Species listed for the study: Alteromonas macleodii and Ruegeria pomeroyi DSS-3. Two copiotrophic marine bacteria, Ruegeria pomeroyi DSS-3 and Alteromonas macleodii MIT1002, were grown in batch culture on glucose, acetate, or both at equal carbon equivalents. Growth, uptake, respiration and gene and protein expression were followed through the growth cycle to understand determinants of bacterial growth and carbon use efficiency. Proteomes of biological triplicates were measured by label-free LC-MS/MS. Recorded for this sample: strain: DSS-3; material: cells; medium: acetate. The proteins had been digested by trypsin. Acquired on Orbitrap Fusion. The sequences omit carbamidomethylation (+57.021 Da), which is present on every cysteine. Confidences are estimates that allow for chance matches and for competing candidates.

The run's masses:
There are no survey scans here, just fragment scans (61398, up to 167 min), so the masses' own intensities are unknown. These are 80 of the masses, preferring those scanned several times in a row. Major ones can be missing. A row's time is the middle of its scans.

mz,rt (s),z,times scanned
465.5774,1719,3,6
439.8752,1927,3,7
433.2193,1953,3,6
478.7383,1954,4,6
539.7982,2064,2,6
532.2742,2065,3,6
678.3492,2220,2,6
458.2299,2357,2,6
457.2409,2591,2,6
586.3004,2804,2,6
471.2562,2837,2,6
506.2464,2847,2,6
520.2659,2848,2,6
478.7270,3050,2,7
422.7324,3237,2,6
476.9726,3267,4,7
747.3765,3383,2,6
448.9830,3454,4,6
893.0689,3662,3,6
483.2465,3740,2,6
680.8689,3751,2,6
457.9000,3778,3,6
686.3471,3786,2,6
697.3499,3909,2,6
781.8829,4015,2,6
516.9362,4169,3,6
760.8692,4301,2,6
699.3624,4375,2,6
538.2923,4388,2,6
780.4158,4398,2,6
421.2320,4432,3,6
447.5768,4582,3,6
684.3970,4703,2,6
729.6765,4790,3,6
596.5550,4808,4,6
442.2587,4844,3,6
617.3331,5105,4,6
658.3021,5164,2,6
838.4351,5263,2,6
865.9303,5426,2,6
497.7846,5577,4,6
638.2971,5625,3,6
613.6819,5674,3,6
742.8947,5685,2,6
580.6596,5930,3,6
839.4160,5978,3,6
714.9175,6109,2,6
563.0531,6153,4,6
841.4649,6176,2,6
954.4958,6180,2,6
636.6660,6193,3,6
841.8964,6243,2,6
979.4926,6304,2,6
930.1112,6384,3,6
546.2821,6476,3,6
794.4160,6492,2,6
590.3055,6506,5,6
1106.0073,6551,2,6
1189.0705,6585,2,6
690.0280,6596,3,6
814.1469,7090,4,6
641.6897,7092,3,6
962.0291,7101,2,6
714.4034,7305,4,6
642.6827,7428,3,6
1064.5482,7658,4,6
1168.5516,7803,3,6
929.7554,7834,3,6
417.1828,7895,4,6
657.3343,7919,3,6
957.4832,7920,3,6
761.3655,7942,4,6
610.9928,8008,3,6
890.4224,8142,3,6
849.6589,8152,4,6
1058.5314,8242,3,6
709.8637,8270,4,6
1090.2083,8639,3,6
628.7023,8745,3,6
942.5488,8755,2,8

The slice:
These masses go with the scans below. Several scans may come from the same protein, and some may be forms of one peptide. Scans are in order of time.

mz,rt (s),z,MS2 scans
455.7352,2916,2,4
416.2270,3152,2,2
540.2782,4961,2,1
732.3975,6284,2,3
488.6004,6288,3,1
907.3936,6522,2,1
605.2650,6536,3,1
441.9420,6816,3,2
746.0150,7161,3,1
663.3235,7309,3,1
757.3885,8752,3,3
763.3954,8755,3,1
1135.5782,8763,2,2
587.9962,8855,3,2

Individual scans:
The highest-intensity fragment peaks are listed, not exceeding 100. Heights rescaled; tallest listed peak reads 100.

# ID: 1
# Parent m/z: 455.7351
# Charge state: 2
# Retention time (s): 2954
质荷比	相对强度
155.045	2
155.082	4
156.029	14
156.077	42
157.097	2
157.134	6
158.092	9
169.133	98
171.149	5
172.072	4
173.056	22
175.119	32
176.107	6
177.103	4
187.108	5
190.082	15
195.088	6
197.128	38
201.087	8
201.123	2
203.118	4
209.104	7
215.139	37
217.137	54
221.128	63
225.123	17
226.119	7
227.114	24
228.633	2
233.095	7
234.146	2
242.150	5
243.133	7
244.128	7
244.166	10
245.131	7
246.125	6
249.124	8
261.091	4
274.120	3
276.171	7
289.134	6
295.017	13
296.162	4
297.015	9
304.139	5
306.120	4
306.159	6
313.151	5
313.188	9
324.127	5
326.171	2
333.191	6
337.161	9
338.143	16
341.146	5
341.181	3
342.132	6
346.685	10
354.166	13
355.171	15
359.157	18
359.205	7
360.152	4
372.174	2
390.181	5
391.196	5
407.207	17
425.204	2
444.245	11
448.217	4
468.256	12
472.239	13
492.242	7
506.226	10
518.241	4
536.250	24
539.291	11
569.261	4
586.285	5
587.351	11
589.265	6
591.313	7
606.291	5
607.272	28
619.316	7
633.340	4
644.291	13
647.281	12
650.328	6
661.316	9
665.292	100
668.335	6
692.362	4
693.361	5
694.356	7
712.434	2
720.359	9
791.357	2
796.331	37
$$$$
Assignment: no confident match

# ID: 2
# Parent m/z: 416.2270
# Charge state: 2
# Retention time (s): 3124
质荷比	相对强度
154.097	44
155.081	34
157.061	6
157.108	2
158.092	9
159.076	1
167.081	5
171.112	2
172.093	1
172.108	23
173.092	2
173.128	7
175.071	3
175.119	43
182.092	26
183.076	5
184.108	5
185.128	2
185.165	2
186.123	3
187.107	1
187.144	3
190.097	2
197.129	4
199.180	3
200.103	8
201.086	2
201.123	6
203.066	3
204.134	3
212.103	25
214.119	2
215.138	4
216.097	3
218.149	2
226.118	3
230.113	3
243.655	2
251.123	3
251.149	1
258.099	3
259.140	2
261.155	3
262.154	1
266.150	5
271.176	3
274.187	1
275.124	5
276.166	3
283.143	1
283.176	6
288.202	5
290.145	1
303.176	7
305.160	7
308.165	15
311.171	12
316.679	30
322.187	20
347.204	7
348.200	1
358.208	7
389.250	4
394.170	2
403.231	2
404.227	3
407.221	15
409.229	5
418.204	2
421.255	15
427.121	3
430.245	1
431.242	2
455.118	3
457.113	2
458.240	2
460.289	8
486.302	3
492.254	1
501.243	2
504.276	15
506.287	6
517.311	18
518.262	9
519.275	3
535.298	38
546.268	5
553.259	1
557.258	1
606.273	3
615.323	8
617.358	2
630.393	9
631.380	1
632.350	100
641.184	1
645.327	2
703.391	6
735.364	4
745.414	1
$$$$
Assignment: QAPNVFR - 0.99
Source protein: Tryptophan synthase beta chain (trpB, Q5LV94)
Ions assigned: [(157.108, "y1-H2O"), (158.092, "y1-NH3"), (172.108, "a2"), (175.119, "y1"), (182.092, "b2-H2O"), (183.076, "b2-NH3"), (184.108, "int. PN-CO"), (186.123, "int. NV-CO"), (200.103, "b2"), (212.103, "int. PN"), (214.119, "int. NV"), (305.160, "y2-NH3"), (308.165, "y5-NH3^2+"), (311.171, "int. PNV"), (316.679, "y5^2+"), (322.187, "y2"), (394.170, "b4-NH3"), (404.227, "y3-NH3"), (407.221, "precursor-H2O^2+"), (421.255, "y3"), (458.240, "int. PNVF"), (492.254, "b5-H2O"), (535.298, "y4"), (615.323, "y5-NH3"), (632.350, "y5"), (703.391, "y6")]

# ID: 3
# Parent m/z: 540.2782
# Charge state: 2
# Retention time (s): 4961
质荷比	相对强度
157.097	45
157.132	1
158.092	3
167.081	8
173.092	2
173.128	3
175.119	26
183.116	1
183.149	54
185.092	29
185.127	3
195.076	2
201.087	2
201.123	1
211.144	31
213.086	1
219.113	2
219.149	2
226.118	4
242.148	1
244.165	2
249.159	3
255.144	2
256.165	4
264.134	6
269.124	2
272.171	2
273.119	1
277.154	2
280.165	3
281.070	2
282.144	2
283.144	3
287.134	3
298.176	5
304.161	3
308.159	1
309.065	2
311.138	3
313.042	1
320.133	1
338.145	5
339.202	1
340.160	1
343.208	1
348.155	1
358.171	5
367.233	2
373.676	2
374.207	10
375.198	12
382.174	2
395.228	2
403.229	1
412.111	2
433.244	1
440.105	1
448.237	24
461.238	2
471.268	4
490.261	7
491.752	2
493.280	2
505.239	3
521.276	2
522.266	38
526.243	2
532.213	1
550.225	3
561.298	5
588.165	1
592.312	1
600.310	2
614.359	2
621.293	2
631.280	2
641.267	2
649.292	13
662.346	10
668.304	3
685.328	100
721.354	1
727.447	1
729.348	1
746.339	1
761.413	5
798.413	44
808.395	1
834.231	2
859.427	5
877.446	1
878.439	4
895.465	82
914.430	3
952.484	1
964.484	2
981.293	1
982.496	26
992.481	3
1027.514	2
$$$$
Assignment: PSPLYFAER - 0.99
Source protein: Tryptophan synthase beta chain (trpB, Q5LV94)
Ions assigned: [(157.097, "a2"), (158.092, "y1-NH3"), (167.081, "b2-H2O"), (173.092, "int. AE-CO"), (175.119, "y1"), (183.149, "int. PL-CO"), (185.092, "b2"), (201.087, "int. AE"), (211.144, "int. PL"), (219.113, "int. FA"), (249.159, "int. LY-CO"), (264.134, "b3-H2O"), (277.154, "int. LY"), (280.165, "int. SPL-H2O"), (282.144, "b3"), (283.144, "int. YF-CO"), (287.134, "y2-NH3"), (298.176, "int. SPL"), (304.161, "y2"), (311.138, "int. YF"), (348.155, "int. FAE"), (358.171, "y3-NH3"), (367.233, "a4"), (374.207, "int. PLY"), (375.198, "y3"), (382.174, "int. YFA"), (395.228, "b4"), (448.237, "y7^2+"), (461.238, "int. SPLY"), (491.752, "y8^2+"), (505.239, "y4-NH3"), (521.276, "int. PLYF"), (522.266, "y4"), (592.312, "int. PLYFA"), (668.304, "y5-NH3"), (685.328, "y5"), (721.354, "int. PLYFAE"), (798.413, "y6"), (878.439, "y7-NH3"), (895.465, "y7"), (964.484, "y8-H2O"), (982.496, "y8")]

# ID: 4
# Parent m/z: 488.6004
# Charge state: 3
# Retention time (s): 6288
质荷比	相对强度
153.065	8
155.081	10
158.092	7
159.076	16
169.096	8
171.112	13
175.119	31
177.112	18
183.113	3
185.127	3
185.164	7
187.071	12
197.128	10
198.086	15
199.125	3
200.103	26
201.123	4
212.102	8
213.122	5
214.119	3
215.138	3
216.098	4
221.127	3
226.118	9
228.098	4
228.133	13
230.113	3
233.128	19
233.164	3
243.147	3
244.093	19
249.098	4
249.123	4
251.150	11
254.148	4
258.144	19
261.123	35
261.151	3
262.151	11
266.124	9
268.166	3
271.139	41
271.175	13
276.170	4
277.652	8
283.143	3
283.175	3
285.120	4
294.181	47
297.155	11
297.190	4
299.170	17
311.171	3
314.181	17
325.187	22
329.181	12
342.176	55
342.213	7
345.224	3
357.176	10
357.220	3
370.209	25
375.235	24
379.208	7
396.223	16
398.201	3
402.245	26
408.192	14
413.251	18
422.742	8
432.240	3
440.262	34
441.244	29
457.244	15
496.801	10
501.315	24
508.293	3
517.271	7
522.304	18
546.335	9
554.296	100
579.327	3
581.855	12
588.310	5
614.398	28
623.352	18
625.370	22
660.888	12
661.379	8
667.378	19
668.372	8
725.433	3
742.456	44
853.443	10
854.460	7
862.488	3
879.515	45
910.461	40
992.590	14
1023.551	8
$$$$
Assignment: AAAGAVIGGELPYFK - 0.99
Source protein: PH adaption potassium efflux system protein PhaA (phaA, Q5LPF5)
Ions assigned: [(200.103, "int. AAG"), (214.119, "b3"), (228.133, "int. GAV"), (243.147, "a4"), (244.093, "int. GGE"), (271.139, "b4"), (276.170, "y2-H2O"), (277.652, "y4^2+"), (294.181, "y2"), (299.170, "int. AGAV"), (314.181, "a5"), (342.176, "b5"), (357.176, "int. IGGE"), (408.192, "int. PYF"), (413.251, "a6"), (441.244, "b6"), (457.244, "y3"), (554.296, "y4"), (667.378, "y5"), (668.372, "b9"), (853.443, "y7"), (910.461, "y8"), (1023.551, "y9")]

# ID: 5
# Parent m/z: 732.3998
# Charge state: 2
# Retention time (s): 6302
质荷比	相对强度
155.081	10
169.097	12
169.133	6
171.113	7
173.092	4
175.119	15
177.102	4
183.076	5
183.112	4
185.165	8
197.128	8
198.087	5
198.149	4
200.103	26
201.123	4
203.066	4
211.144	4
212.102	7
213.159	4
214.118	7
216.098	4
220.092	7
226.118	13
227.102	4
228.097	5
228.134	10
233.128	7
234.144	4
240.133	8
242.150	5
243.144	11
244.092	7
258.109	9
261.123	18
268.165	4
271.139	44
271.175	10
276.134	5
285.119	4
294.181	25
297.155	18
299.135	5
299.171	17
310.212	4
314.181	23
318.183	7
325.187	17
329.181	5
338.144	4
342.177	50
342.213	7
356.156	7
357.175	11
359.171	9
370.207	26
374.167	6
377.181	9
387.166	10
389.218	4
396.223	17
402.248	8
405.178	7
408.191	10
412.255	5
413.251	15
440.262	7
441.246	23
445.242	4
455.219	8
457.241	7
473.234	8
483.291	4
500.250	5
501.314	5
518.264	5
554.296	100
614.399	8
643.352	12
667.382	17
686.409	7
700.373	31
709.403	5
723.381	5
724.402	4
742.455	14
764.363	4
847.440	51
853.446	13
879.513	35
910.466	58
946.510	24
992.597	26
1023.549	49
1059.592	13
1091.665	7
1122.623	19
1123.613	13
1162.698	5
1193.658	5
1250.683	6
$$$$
The same neutral mass as scan 4, at another charge and at about the same time. Recurring here: that scan's b6, y2, y3, y4, y5, y7, y8 and y9.
Assignment: AAAGAVIGGELPYFK - 0.99
Source protein: PH adaption potassium efflux system protein PhaA (phaA, Q5LPF5)
Ions assigned: [(200.103, "int. AAG"), (214.118, "b3"), (228.134, "int. GAV"), (243.144, "a4"), (244.092, "int. GGE"), (271.139, "b4"), (294.181, "y2"), (299.171, "int. AGAV"), (314.181, "a5"), (342.177, "b5"), (357.175, "int. IGGE"), (408.191, "int. PYF"), (413.251, "a6"), (441.246, "b6"), (457.241, "y3"), (554.296, "y4"), (667.382, "y5"), (853.446, "y7"), (910.466, "y8"), (1023.549, "y9"), (1122.623, "y10"), (1193.658, "y11"), (1250.683, "y12")]
Further peaks fit a co-eluting peptide: EAGFLVFGPSAAAAR (2+, m/z 732.38): y1 175.119, b3 258.109, b4 405.178, b5 518.264, y7 643.352, y8 700.373, y9 847.440, y10 946.510, y11 1059.592

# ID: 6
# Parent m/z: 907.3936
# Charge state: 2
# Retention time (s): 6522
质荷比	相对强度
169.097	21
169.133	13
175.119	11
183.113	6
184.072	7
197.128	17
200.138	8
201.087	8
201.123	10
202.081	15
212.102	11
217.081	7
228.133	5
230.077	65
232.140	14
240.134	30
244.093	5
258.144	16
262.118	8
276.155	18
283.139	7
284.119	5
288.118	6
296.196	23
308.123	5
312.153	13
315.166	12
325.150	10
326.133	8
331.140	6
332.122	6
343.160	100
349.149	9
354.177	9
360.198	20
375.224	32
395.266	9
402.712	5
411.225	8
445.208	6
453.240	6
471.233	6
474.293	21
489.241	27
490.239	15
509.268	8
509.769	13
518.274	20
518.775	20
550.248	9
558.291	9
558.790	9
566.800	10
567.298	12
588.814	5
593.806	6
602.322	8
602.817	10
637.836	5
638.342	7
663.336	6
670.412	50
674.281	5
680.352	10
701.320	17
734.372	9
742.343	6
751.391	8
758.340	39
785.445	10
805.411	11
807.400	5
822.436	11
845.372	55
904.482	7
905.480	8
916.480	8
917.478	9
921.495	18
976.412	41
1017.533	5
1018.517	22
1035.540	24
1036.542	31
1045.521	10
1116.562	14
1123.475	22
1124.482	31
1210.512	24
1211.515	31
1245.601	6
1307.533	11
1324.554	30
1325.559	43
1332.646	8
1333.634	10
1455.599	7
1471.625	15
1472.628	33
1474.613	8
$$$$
Assignment: NDLFNSFMSGPDEQGR - 0.99
Source protein: Tryptophan synthase beta chain (trpB, Q5LV94)
Ions assigned: [(175.119, "y1"), (202.081, "a2"), (230.077, "b2"), (232.140, "y2"), (315.166, "a3"), (325.150, "b3-H2O"), (326.133, "b3-NH3"), (331.140, "int. FNS-H2O"), (343.160, "b3"), (349.149, "int. FNS"), (360.198, "y3"), (471.233, "y4-H2O"), (489.241, "y4"), (674.281, "b6-NH3"), (701.320, "y6"), (758.340, "y7"), (845.372, "y8"), (976.412, "y9"), (1123.475, "y10"), (1124.482, "y10 iso1"), (1210.512, "b11"), (1211.515, "b11 iso1"), (1307.533, "b12-H2O"), (1324.554, "y12"), (1325.559, "y12 iso1"), (1471.625, "y13")]

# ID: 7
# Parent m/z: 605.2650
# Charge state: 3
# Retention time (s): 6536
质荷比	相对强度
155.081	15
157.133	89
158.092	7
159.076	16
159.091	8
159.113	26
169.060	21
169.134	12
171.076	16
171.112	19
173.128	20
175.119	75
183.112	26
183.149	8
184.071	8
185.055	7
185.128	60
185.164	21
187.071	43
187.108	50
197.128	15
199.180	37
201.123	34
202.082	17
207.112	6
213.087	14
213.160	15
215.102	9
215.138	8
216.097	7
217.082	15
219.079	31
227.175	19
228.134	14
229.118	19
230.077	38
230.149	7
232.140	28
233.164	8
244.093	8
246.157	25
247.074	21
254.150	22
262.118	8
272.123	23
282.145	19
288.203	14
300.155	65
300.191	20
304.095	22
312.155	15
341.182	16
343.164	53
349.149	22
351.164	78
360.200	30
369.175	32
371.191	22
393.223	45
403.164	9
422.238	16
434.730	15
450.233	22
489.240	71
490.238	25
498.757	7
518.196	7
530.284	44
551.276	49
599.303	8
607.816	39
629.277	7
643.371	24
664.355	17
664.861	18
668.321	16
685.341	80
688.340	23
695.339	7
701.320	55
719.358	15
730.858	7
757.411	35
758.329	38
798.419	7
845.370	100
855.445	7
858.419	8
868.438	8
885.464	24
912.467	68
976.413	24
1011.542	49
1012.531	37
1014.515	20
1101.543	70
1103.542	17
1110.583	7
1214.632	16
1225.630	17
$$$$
Same neutral mass as scan 6, in a different charge state and at about the same time. Shared peaks include that scan's b3, y1, y2, y3, y4, y6, y8 and y9.
Assignment: NDLFNSFMSGPDEQGR - 0.99
Source protein: Tryptophan synthase beta chain (trpB, Q5LV94)
Ions assigned: [(158.092, "y1-NH3"), (175.119, "y1"), (202.082, "a2"), (230.077, "b2"), (232.140, "y2"), (343.164, "b3"), (349.149, "int. FNS"), (351.164, "y6^2+"), (360.200, "y3"), (489.240, "y4"), (701.320, "y6"), (845.370, "y8"), (976.413, "y9")]

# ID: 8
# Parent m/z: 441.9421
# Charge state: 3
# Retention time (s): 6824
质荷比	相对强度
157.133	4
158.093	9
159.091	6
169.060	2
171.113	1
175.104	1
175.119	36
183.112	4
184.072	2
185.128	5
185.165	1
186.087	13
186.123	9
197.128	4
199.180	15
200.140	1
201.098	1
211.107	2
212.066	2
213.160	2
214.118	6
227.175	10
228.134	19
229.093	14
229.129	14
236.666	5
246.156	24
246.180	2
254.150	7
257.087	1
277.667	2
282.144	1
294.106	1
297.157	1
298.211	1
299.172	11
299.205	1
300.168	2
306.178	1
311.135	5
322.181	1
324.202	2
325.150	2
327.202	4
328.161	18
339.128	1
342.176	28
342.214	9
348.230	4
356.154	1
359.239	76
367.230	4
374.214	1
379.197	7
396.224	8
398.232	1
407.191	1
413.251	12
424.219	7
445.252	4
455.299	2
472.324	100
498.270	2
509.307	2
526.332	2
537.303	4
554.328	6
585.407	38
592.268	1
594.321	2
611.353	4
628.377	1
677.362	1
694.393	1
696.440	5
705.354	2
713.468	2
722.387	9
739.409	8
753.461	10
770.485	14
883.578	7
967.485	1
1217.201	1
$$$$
Assignment: INNVLGQIILAR - 0.99
Source protein: Tryptophan synthase beta chain (trpB, Q5LV94)
Ions assigned: [(157.133, "int. LA-CO"), (158.093, "y1-NH3"), (171.113, "int. LG"), (175.119, "y1"), (185.128, "int. LA"), (185.165, "int. VL-CO"), (186.087, "int. GQ"), (186.123, "int. NV-CO"), (199.180, "int. II-CO"), (200.140, "a2"), (201.098, "int. NN-CO"), (211.107, "b2-NH3"), (213.160, "int. VL"), (214.118, "int. NV"), (227.175, "int. II"), (228.134, "b2"), (229.093, "int. NN"), (229.129, "y2-NH3"), (236.666, "y4^2+"), (246.156, "y2"), (298.211, "int. ILA"), (299.172, "int. LGQ"), (325.150, "b3-NH3"), (327.202, "int. NVL"), (328.161, "int. NNV"), (342.176, "b3"), (342.214, "y3-NH3"), (359.239, "y3"), (424.219, "b4-NH3"), (455.299, "y4-NH3"), (472.324, "y4"), (526.332, "a5"), (537.303, "b5-NH3"), (554.328, "b5"), (585.407, "y5"), (594.321, "b6-NH3"), (611.353, "b6"), (696.440, "y6-NH3"), (713.468, "y6"), (722.387, "b7-NH3"), (739.409, "b7"), (753.461, "y7-NH3"), (770.485, "y7"), (883.578, "y8")]

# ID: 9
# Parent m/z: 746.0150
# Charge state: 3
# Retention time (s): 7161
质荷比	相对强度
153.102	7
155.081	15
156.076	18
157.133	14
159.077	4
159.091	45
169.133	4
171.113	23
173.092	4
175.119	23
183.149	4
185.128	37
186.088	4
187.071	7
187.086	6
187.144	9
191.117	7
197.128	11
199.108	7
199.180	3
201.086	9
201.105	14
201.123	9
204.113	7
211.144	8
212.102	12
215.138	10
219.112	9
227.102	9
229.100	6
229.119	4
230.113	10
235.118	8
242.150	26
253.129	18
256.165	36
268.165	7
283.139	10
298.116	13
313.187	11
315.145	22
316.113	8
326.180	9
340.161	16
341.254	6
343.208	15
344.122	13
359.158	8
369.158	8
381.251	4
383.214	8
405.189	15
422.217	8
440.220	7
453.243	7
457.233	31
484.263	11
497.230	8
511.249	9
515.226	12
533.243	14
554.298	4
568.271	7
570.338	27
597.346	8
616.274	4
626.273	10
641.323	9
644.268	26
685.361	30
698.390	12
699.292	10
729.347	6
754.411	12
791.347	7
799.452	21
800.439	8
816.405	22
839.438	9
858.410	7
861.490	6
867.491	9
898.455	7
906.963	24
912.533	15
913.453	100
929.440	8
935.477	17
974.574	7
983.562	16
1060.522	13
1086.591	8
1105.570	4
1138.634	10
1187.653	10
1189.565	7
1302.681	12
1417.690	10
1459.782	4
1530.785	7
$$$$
Assignment: FAWQPGMTQEFPMDINPAR - 0.99
Source protein: PH adaption potassium efflux system protein PhaA (phaA, Q5LPF5)
Ions assigned: [(159.091, "imm. W"), (175.119, "y1"), (191.117, "a2"), (219.112, "b2"), (283.139, "int. QPG"), (326.180, "y3-NH3"), (343.208, "y3"), (359.158, "int. TQE"), (405.189, "b3"), (440.220, "y4-NH3"), (457.233, "y8^2+"), (515.226, "int. PGMTQ"), (570.338, "y5"), (644.268, "int. PGMTQE"), (685.361, "y6"), (816.405, "y7"), (913.453, "y8"), (1060.522, "y9"), (1189.565, "y10")]
Further peaks fit a co-eluting peptide: LAALGPGGALDDGFALTTLTHAR (3+, m/z 746.73): b2 185.128, b3 256.165, y3 383.214, y4 484.263, y5 597.346, y6 698.390, y9 983.562, y11 1187.653, y12 1302.681, y14 1530.785

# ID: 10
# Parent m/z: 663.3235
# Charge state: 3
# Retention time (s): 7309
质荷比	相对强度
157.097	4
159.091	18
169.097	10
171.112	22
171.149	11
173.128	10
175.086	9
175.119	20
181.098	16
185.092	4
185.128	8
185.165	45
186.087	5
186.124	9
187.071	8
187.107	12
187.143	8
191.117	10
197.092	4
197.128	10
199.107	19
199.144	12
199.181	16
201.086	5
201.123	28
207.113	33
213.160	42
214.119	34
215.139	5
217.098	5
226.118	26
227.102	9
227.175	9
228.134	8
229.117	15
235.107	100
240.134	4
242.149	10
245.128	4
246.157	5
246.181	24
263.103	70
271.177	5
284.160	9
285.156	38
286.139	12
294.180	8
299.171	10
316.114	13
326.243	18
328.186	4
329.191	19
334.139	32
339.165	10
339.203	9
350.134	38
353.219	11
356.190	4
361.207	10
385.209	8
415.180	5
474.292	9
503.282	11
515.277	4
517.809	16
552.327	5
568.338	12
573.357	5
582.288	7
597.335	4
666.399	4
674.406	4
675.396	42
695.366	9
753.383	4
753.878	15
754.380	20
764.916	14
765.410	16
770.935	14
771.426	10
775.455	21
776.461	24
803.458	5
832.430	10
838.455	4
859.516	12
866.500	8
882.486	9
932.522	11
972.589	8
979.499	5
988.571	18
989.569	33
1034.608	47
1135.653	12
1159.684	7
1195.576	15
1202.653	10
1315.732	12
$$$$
Assignment: DFAFPTISEFHLANSYK as its M+1 isotope - 0.99
Source protein: PH adaption potassium efflux system protein PhaA (phaA, Q5LPF5)
Ions assigned: [(199.107, "y3^2+"), (235.107, "a2"), (263.103, "b2"), (334.139, "b3"), (582.288, "y5"), (695.366, "y6"), (753.878, "y13^2+"), (754.380, "y13^2+ iso1"), (832.430, "y7"), (979.499, "y8"), (1195.576, "y10")]

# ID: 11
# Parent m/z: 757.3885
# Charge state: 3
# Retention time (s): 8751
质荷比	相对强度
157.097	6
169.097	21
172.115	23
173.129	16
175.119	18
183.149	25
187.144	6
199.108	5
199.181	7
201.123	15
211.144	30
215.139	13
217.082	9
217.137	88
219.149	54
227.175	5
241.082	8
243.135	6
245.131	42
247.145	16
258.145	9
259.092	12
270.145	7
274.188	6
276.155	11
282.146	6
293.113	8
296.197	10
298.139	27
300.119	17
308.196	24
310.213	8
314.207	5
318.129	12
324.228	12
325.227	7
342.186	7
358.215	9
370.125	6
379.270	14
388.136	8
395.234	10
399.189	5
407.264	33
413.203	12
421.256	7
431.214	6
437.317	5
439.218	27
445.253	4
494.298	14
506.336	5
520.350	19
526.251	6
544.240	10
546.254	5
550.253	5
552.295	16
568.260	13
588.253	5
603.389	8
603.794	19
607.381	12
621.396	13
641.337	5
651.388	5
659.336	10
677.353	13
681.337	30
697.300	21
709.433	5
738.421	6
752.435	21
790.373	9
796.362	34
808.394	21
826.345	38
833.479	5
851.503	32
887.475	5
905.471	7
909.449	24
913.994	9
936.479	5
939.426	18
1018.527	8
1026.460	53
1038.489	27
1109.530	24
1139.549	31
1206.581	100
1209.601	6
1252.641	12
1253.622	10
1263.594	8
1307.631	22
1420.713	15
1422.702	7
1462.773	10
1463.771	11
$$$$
Assignment: FVSETLMPLILSLEEEYEK - 0.99
Source protein: Tryptophan synthase beta chain (trpB, Q5LV94)
Ions assigned: [(219.149, "a2"), (247.145, "b2"), (258.145, "y2-H2O"), (276.155, "y2"), (296.197, "int. ILS-H2O"), (300.119, "int. SET-H2O"), (314.207, "int. ILS"), (318.129, "int. SET"), (324.228, "int. PLI"), (342.186, "int. LMP"), (370.125, "int. EEE-H2O"), (388.136, "int. EEE"), (431.214, "int. SETL"), (439.218, "y3"), (546.254, "b5-H2O"), (550.253, "y4-H2O"), (568.260, "y4"), (659.336, "b6-H2O"), (677.353, "b6"), (697.300, "y5"), (790.373, "b7-H2O"), (808.394, "b7"), (826.345, "y6"), (939.426, "y7"), (1018.527, "b9"), (1026.460, "y8"), (1139.549, "y9"), (1252.641, "y10"), (1462.773, "y12"), (1463.771, "y12 iso1")]
Further peaks fit a co-eluting peptide: MIISPPLVITPAEIDEMFVR (3+, m/z 757.74): y1 175.119, b2 245.131, y2 274.188, b3 358.215, y3 421.256, y4 552.295, y5 681.337, b7 752.435, y6 796.362, b8 851.503, y7 909.449, y8 1038.489, y9 1109.530, y10 1206.581, y11 1307.631, y12 1420.713

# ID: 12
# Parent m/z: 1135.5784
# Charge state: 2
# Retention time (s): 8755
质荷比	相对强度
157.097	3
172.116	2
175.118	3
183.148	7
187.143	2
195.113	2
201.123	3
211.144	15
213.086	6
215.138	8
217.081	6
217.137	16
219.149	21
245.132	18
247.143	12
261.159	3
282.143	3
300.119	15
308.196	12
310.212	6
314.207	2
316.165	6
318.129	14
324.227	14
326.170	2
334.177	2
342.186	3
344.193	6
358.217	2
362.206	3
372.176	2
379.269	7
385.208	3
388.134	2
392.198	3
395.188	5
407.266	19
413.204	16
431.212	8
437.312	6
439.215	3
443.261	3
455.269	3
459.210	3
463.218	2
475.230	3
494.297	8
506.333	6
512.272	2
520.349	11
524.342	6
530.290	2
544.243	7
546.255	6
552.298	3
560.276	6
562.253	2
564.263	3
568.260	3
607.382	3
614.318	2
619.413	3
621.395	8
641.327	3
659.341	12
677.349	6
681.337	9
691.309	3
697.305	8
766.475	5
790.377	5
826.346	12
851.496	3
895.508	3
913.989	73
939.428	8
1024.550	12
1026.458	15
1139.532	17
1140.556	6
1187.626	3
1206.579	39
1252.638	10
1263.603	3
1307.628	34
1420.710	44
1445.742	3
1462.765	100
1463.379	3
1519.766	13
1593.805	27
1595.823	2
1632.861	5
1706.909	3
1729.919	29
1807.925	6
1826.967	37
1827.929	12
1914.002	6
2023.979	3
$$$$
The same neutral mass as scan 11, in a different charge state and at about the same time. The peaks in common include scan 11's y4, y5, y6, y7, y8, y9, y10 and y12.
Assignment: FVSETLMPLILSLEEEYEK - 0.99
Source protein: Tryptophan synthase beta chain (trpB, Q5LV94)
Ions assigned: [(219.149, "a2"), (247.143, "b2"), (300.119, "int. SET-H2O"), (314.207, "int. ILS"), (316.165, "b3-H2O"), (318.129, "int. SET"), (324.227, "int. PLI"), (334.177, "b3"), (342.186, "int. LMP"), (372.176, "int. LEE"), (388.134, "int. EEE"), (431.212, "int. SETL"), (437.312, "int. PLIL"), (439.215, "y3"), (455.269, "int. LMPL"), (459.210, "int. SLEE"), (463.218, "b4"), (524.342, "int. PLILS"), (546.255, "b5-H2O"), (564.263, "b5"), (568.260, "y4"), (659.341, "b6-H2O"), (677.349, "b6"), (697.305, "y5"), (790.377, "b7-H2O"), (826.346, "y6"), (939.428, "y7"), (1026.458, "y8"), (1139.532, "y9"), (1252.638, "y10"), (1445.742, "y12-NH3"), (1462.765, "y12"), (1593.805, "y13"), (1706.909, "y14"), (1807.925, "y15"), (2023.979, "y17")]
Further peaks fit a co-eluting peptide: MIISPPLVITPAEIDEMFVR (2+, m/z 1136.11): y1 175.118, b2 245.132, b3 358.217, y4 552.298, y5 681.337, y10 1206.579, y11 1307.628, y12 1420.710, y14 1632.861, y15 1729.919, y16 1826.967, y17 1914.002

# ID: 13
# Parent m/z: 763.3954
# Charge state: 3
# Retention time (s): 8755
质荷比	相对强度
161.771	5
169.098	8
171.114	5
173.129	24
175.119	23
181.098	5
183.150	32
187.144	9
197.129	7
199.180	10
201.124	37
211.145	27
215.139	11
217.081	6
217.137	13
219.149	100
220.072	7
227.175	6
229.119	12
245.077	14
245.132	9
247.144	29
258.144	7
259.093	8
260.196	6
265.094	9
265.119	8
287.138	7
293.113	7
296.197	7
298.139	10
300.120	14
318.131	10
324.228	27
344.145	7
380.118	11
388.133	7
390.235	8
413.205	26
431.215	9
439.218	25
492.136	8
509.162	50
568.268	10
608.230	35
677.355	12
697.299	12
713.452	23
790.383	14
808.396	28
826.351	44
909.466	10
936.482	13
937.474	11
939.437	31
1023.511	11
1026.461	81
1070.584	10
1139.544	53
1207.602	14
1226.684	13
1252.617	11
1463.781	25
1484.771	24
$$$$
Assignment: FVSETLM[Oxidation]PLILSLEEEYEK as its M+2 isotope - 0.60; FVSETLMP[Oxidation]LILSLEEEYEK as its M+2 isotope - 0.30
Positional isomers that this scan does not fully resolve.
Source protein: Tryptophan synthase beta chain (trpB, Q5LV94)
Ions assigned (best match): [(219.149, "a2"), (247.144, "b2"), (258.144, "y2-H2O"), (300.120, "int. SET-H2O"), (318.131, "int. SET"), (324.228, "int. PLI"), (388.133, "int. EEE"), (431.215, "int. SETL"), (439.218, "y3"), (568.268, "y4"), (677.355, "b6"), (697.299, "y5"), (826.351, "y6"), (939.437, "y7"), (1026.461, "y8"), (1139.544, "y9"), (1252.617, "y10")]

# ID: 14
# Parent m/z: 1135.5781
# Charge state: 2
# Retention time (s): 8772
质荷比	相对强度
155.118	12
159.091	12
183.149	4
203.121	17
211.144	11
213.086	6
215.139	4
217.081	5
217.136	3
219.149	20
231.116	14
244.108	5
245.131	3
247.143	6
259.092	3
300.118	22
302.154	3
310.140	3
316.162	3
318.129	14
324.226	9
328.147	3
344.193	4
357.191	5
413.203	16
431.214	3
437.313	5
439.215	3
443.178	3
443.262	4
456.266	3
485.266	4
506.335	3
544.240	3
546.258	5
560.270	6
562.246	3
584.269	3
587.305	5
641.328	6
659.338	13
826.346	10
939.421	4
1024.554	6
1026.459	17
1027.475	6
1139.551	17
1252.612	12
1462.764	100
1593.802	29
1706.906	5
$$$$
Same precursor as scan 12 and at about the same time. The peaks in common include scan 12's y6, y7, y8, y9, y10, y12, y13 and y14.
Assignment: FVSETLMPLILSLEEEYEK - 0.99
Source protein: Tryptophan synthase beta chain (trpB, Q5LV94)
Ions assigned: [(183.149, "int. PL-CO"), (211.144, "int. PL"), (215.139, "int. TL"), (217.081, "int. SE"), (217.136, "int. LM-CO"), (219.149, "a2"), (245.131, "int. LM"), (247.143, "b2"), (259.092, "int. EE"), (300.118, "int. SET-H2O"), (316.162, "b3-H2O"), (318.129, "int. SET"), (324.226, "int. PLI"), (431.214, "int. SETL"), (437.313, "int. PLIL"), (439.215, "y3"), (546.258, "b5-H2O"), (659.338, "b6-H2O"), (826.346, "y6"), (939.421, "y7"), (1026.459, "y8"), (1139.551, "y9"), (1252.612, "y10"), (1462.764, "y12"), (1593.802, "y13"), (1706.906, "y14")]

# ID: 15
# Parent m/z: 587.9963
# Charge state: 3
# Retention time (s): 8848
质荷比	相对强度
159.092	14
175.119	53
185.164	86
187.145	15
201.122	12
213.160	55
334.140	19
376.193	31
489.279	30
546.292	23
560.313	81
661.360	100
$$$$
Assignment: VIFDAVIETLTALSNR - 0.90
Source protein: PH adaption potassium efflux system protein PhaA (phaA, Q5LPF5)
Ions assigned: [(175.119, "y1"), (185.164, "a2"), (201.122, "int. LS"), (213.160, "b2"), (334.140, "int. FDA"), (376.193, "y3"), (489.279, "y4"), (546.292, "b5"), (560.313, "y5"), (661.360, "y6")]

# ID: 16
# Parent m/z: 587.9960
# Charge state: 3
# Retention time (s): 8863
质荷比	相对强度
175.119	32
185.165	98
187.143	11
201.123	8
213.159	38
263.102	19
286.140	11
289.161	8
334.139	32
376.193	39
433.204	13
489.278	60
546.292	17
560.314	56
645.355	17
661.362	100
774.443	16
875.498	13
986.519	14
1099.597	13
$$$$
Same precursor as scan 15 and at about the same time. Recurring here: that scan's b2, b5, y1, y3, y4, y5 and y6.
Assignment: VIFDAVIETLTALSNR - 0.99
Source protein: PH adaption potassium efflux system protein PhaA (phaA, Q5LPF5)
Ions assigned: [(175.119, "y1"), (185.165, "a2"), (201.123, "int. LS"), (213.159, "b2"), (263.102, "int. FD"), (286.140, "int. DAV"), (289.161, "y2"), (334.139, "int. FDA"), (376.193, "y3"), (433.204, "int. FDAV"), (489.278, "y4"), (546.292, "b5"), (560.314, "y5"), (645.355, "b6"), (661.362, "y6"), (774.443, "y7"), (875.498, "y8"), (986.519, "y9-H2O")]

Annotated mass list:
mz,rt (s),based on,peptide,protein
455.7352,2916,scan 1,no label,-
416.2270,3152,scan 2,QAPNVFR,trpB
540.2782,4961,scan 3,PSPLYFAER,trpB
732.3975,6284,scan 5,AAAGAVIGGELPYFK,phaA
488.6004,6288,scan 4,AAAGAVIGGELPYFK,phaA
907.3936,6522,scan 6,NDLFNSFMSGPDEQGR,trpB
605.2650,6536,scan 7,NDLFNSFMSGPDEQGR,trpB
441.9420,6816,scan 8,INNVLGQIILAR,trpB
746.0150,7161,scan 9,FAWQPGMTQEFPMDINPAR,phaA
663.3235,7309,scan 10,DFAFPTISEFHLANSYK as its M+1 isotope,phaA
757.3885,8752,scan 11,FVSETLMPLILSLEEEYEK,trpB
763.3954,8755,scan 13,FVSETLM[Oxidation]PLILSLEEEYEK as its M+2 isotope (site uncertain),trpB
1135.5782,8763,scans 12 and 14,FVSETLMPLILSLEEEYEK,trpB
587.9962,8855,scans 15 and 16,VIFDAVIETLTALSNR,phaA

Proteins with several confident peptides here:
- Scans 2, 3, 6, 7, 8, 11, 12, 13 and 14: 5 peptides of Tryptophan synthase beta chain (trpB, Q5LV94). These scans cover residues 3-18, 26-44, 66-74, 99-110 and 153-159 of its 416 residues.
- Scans 4, 5, 9, 10, 15 and 16: 4 peptides of PH adaption potassium efflux system protein PhaA (phaA, Q5LPF5). These scans cover residues 480-494, 539-554, 709-725 and 924-942 of its 969 residues.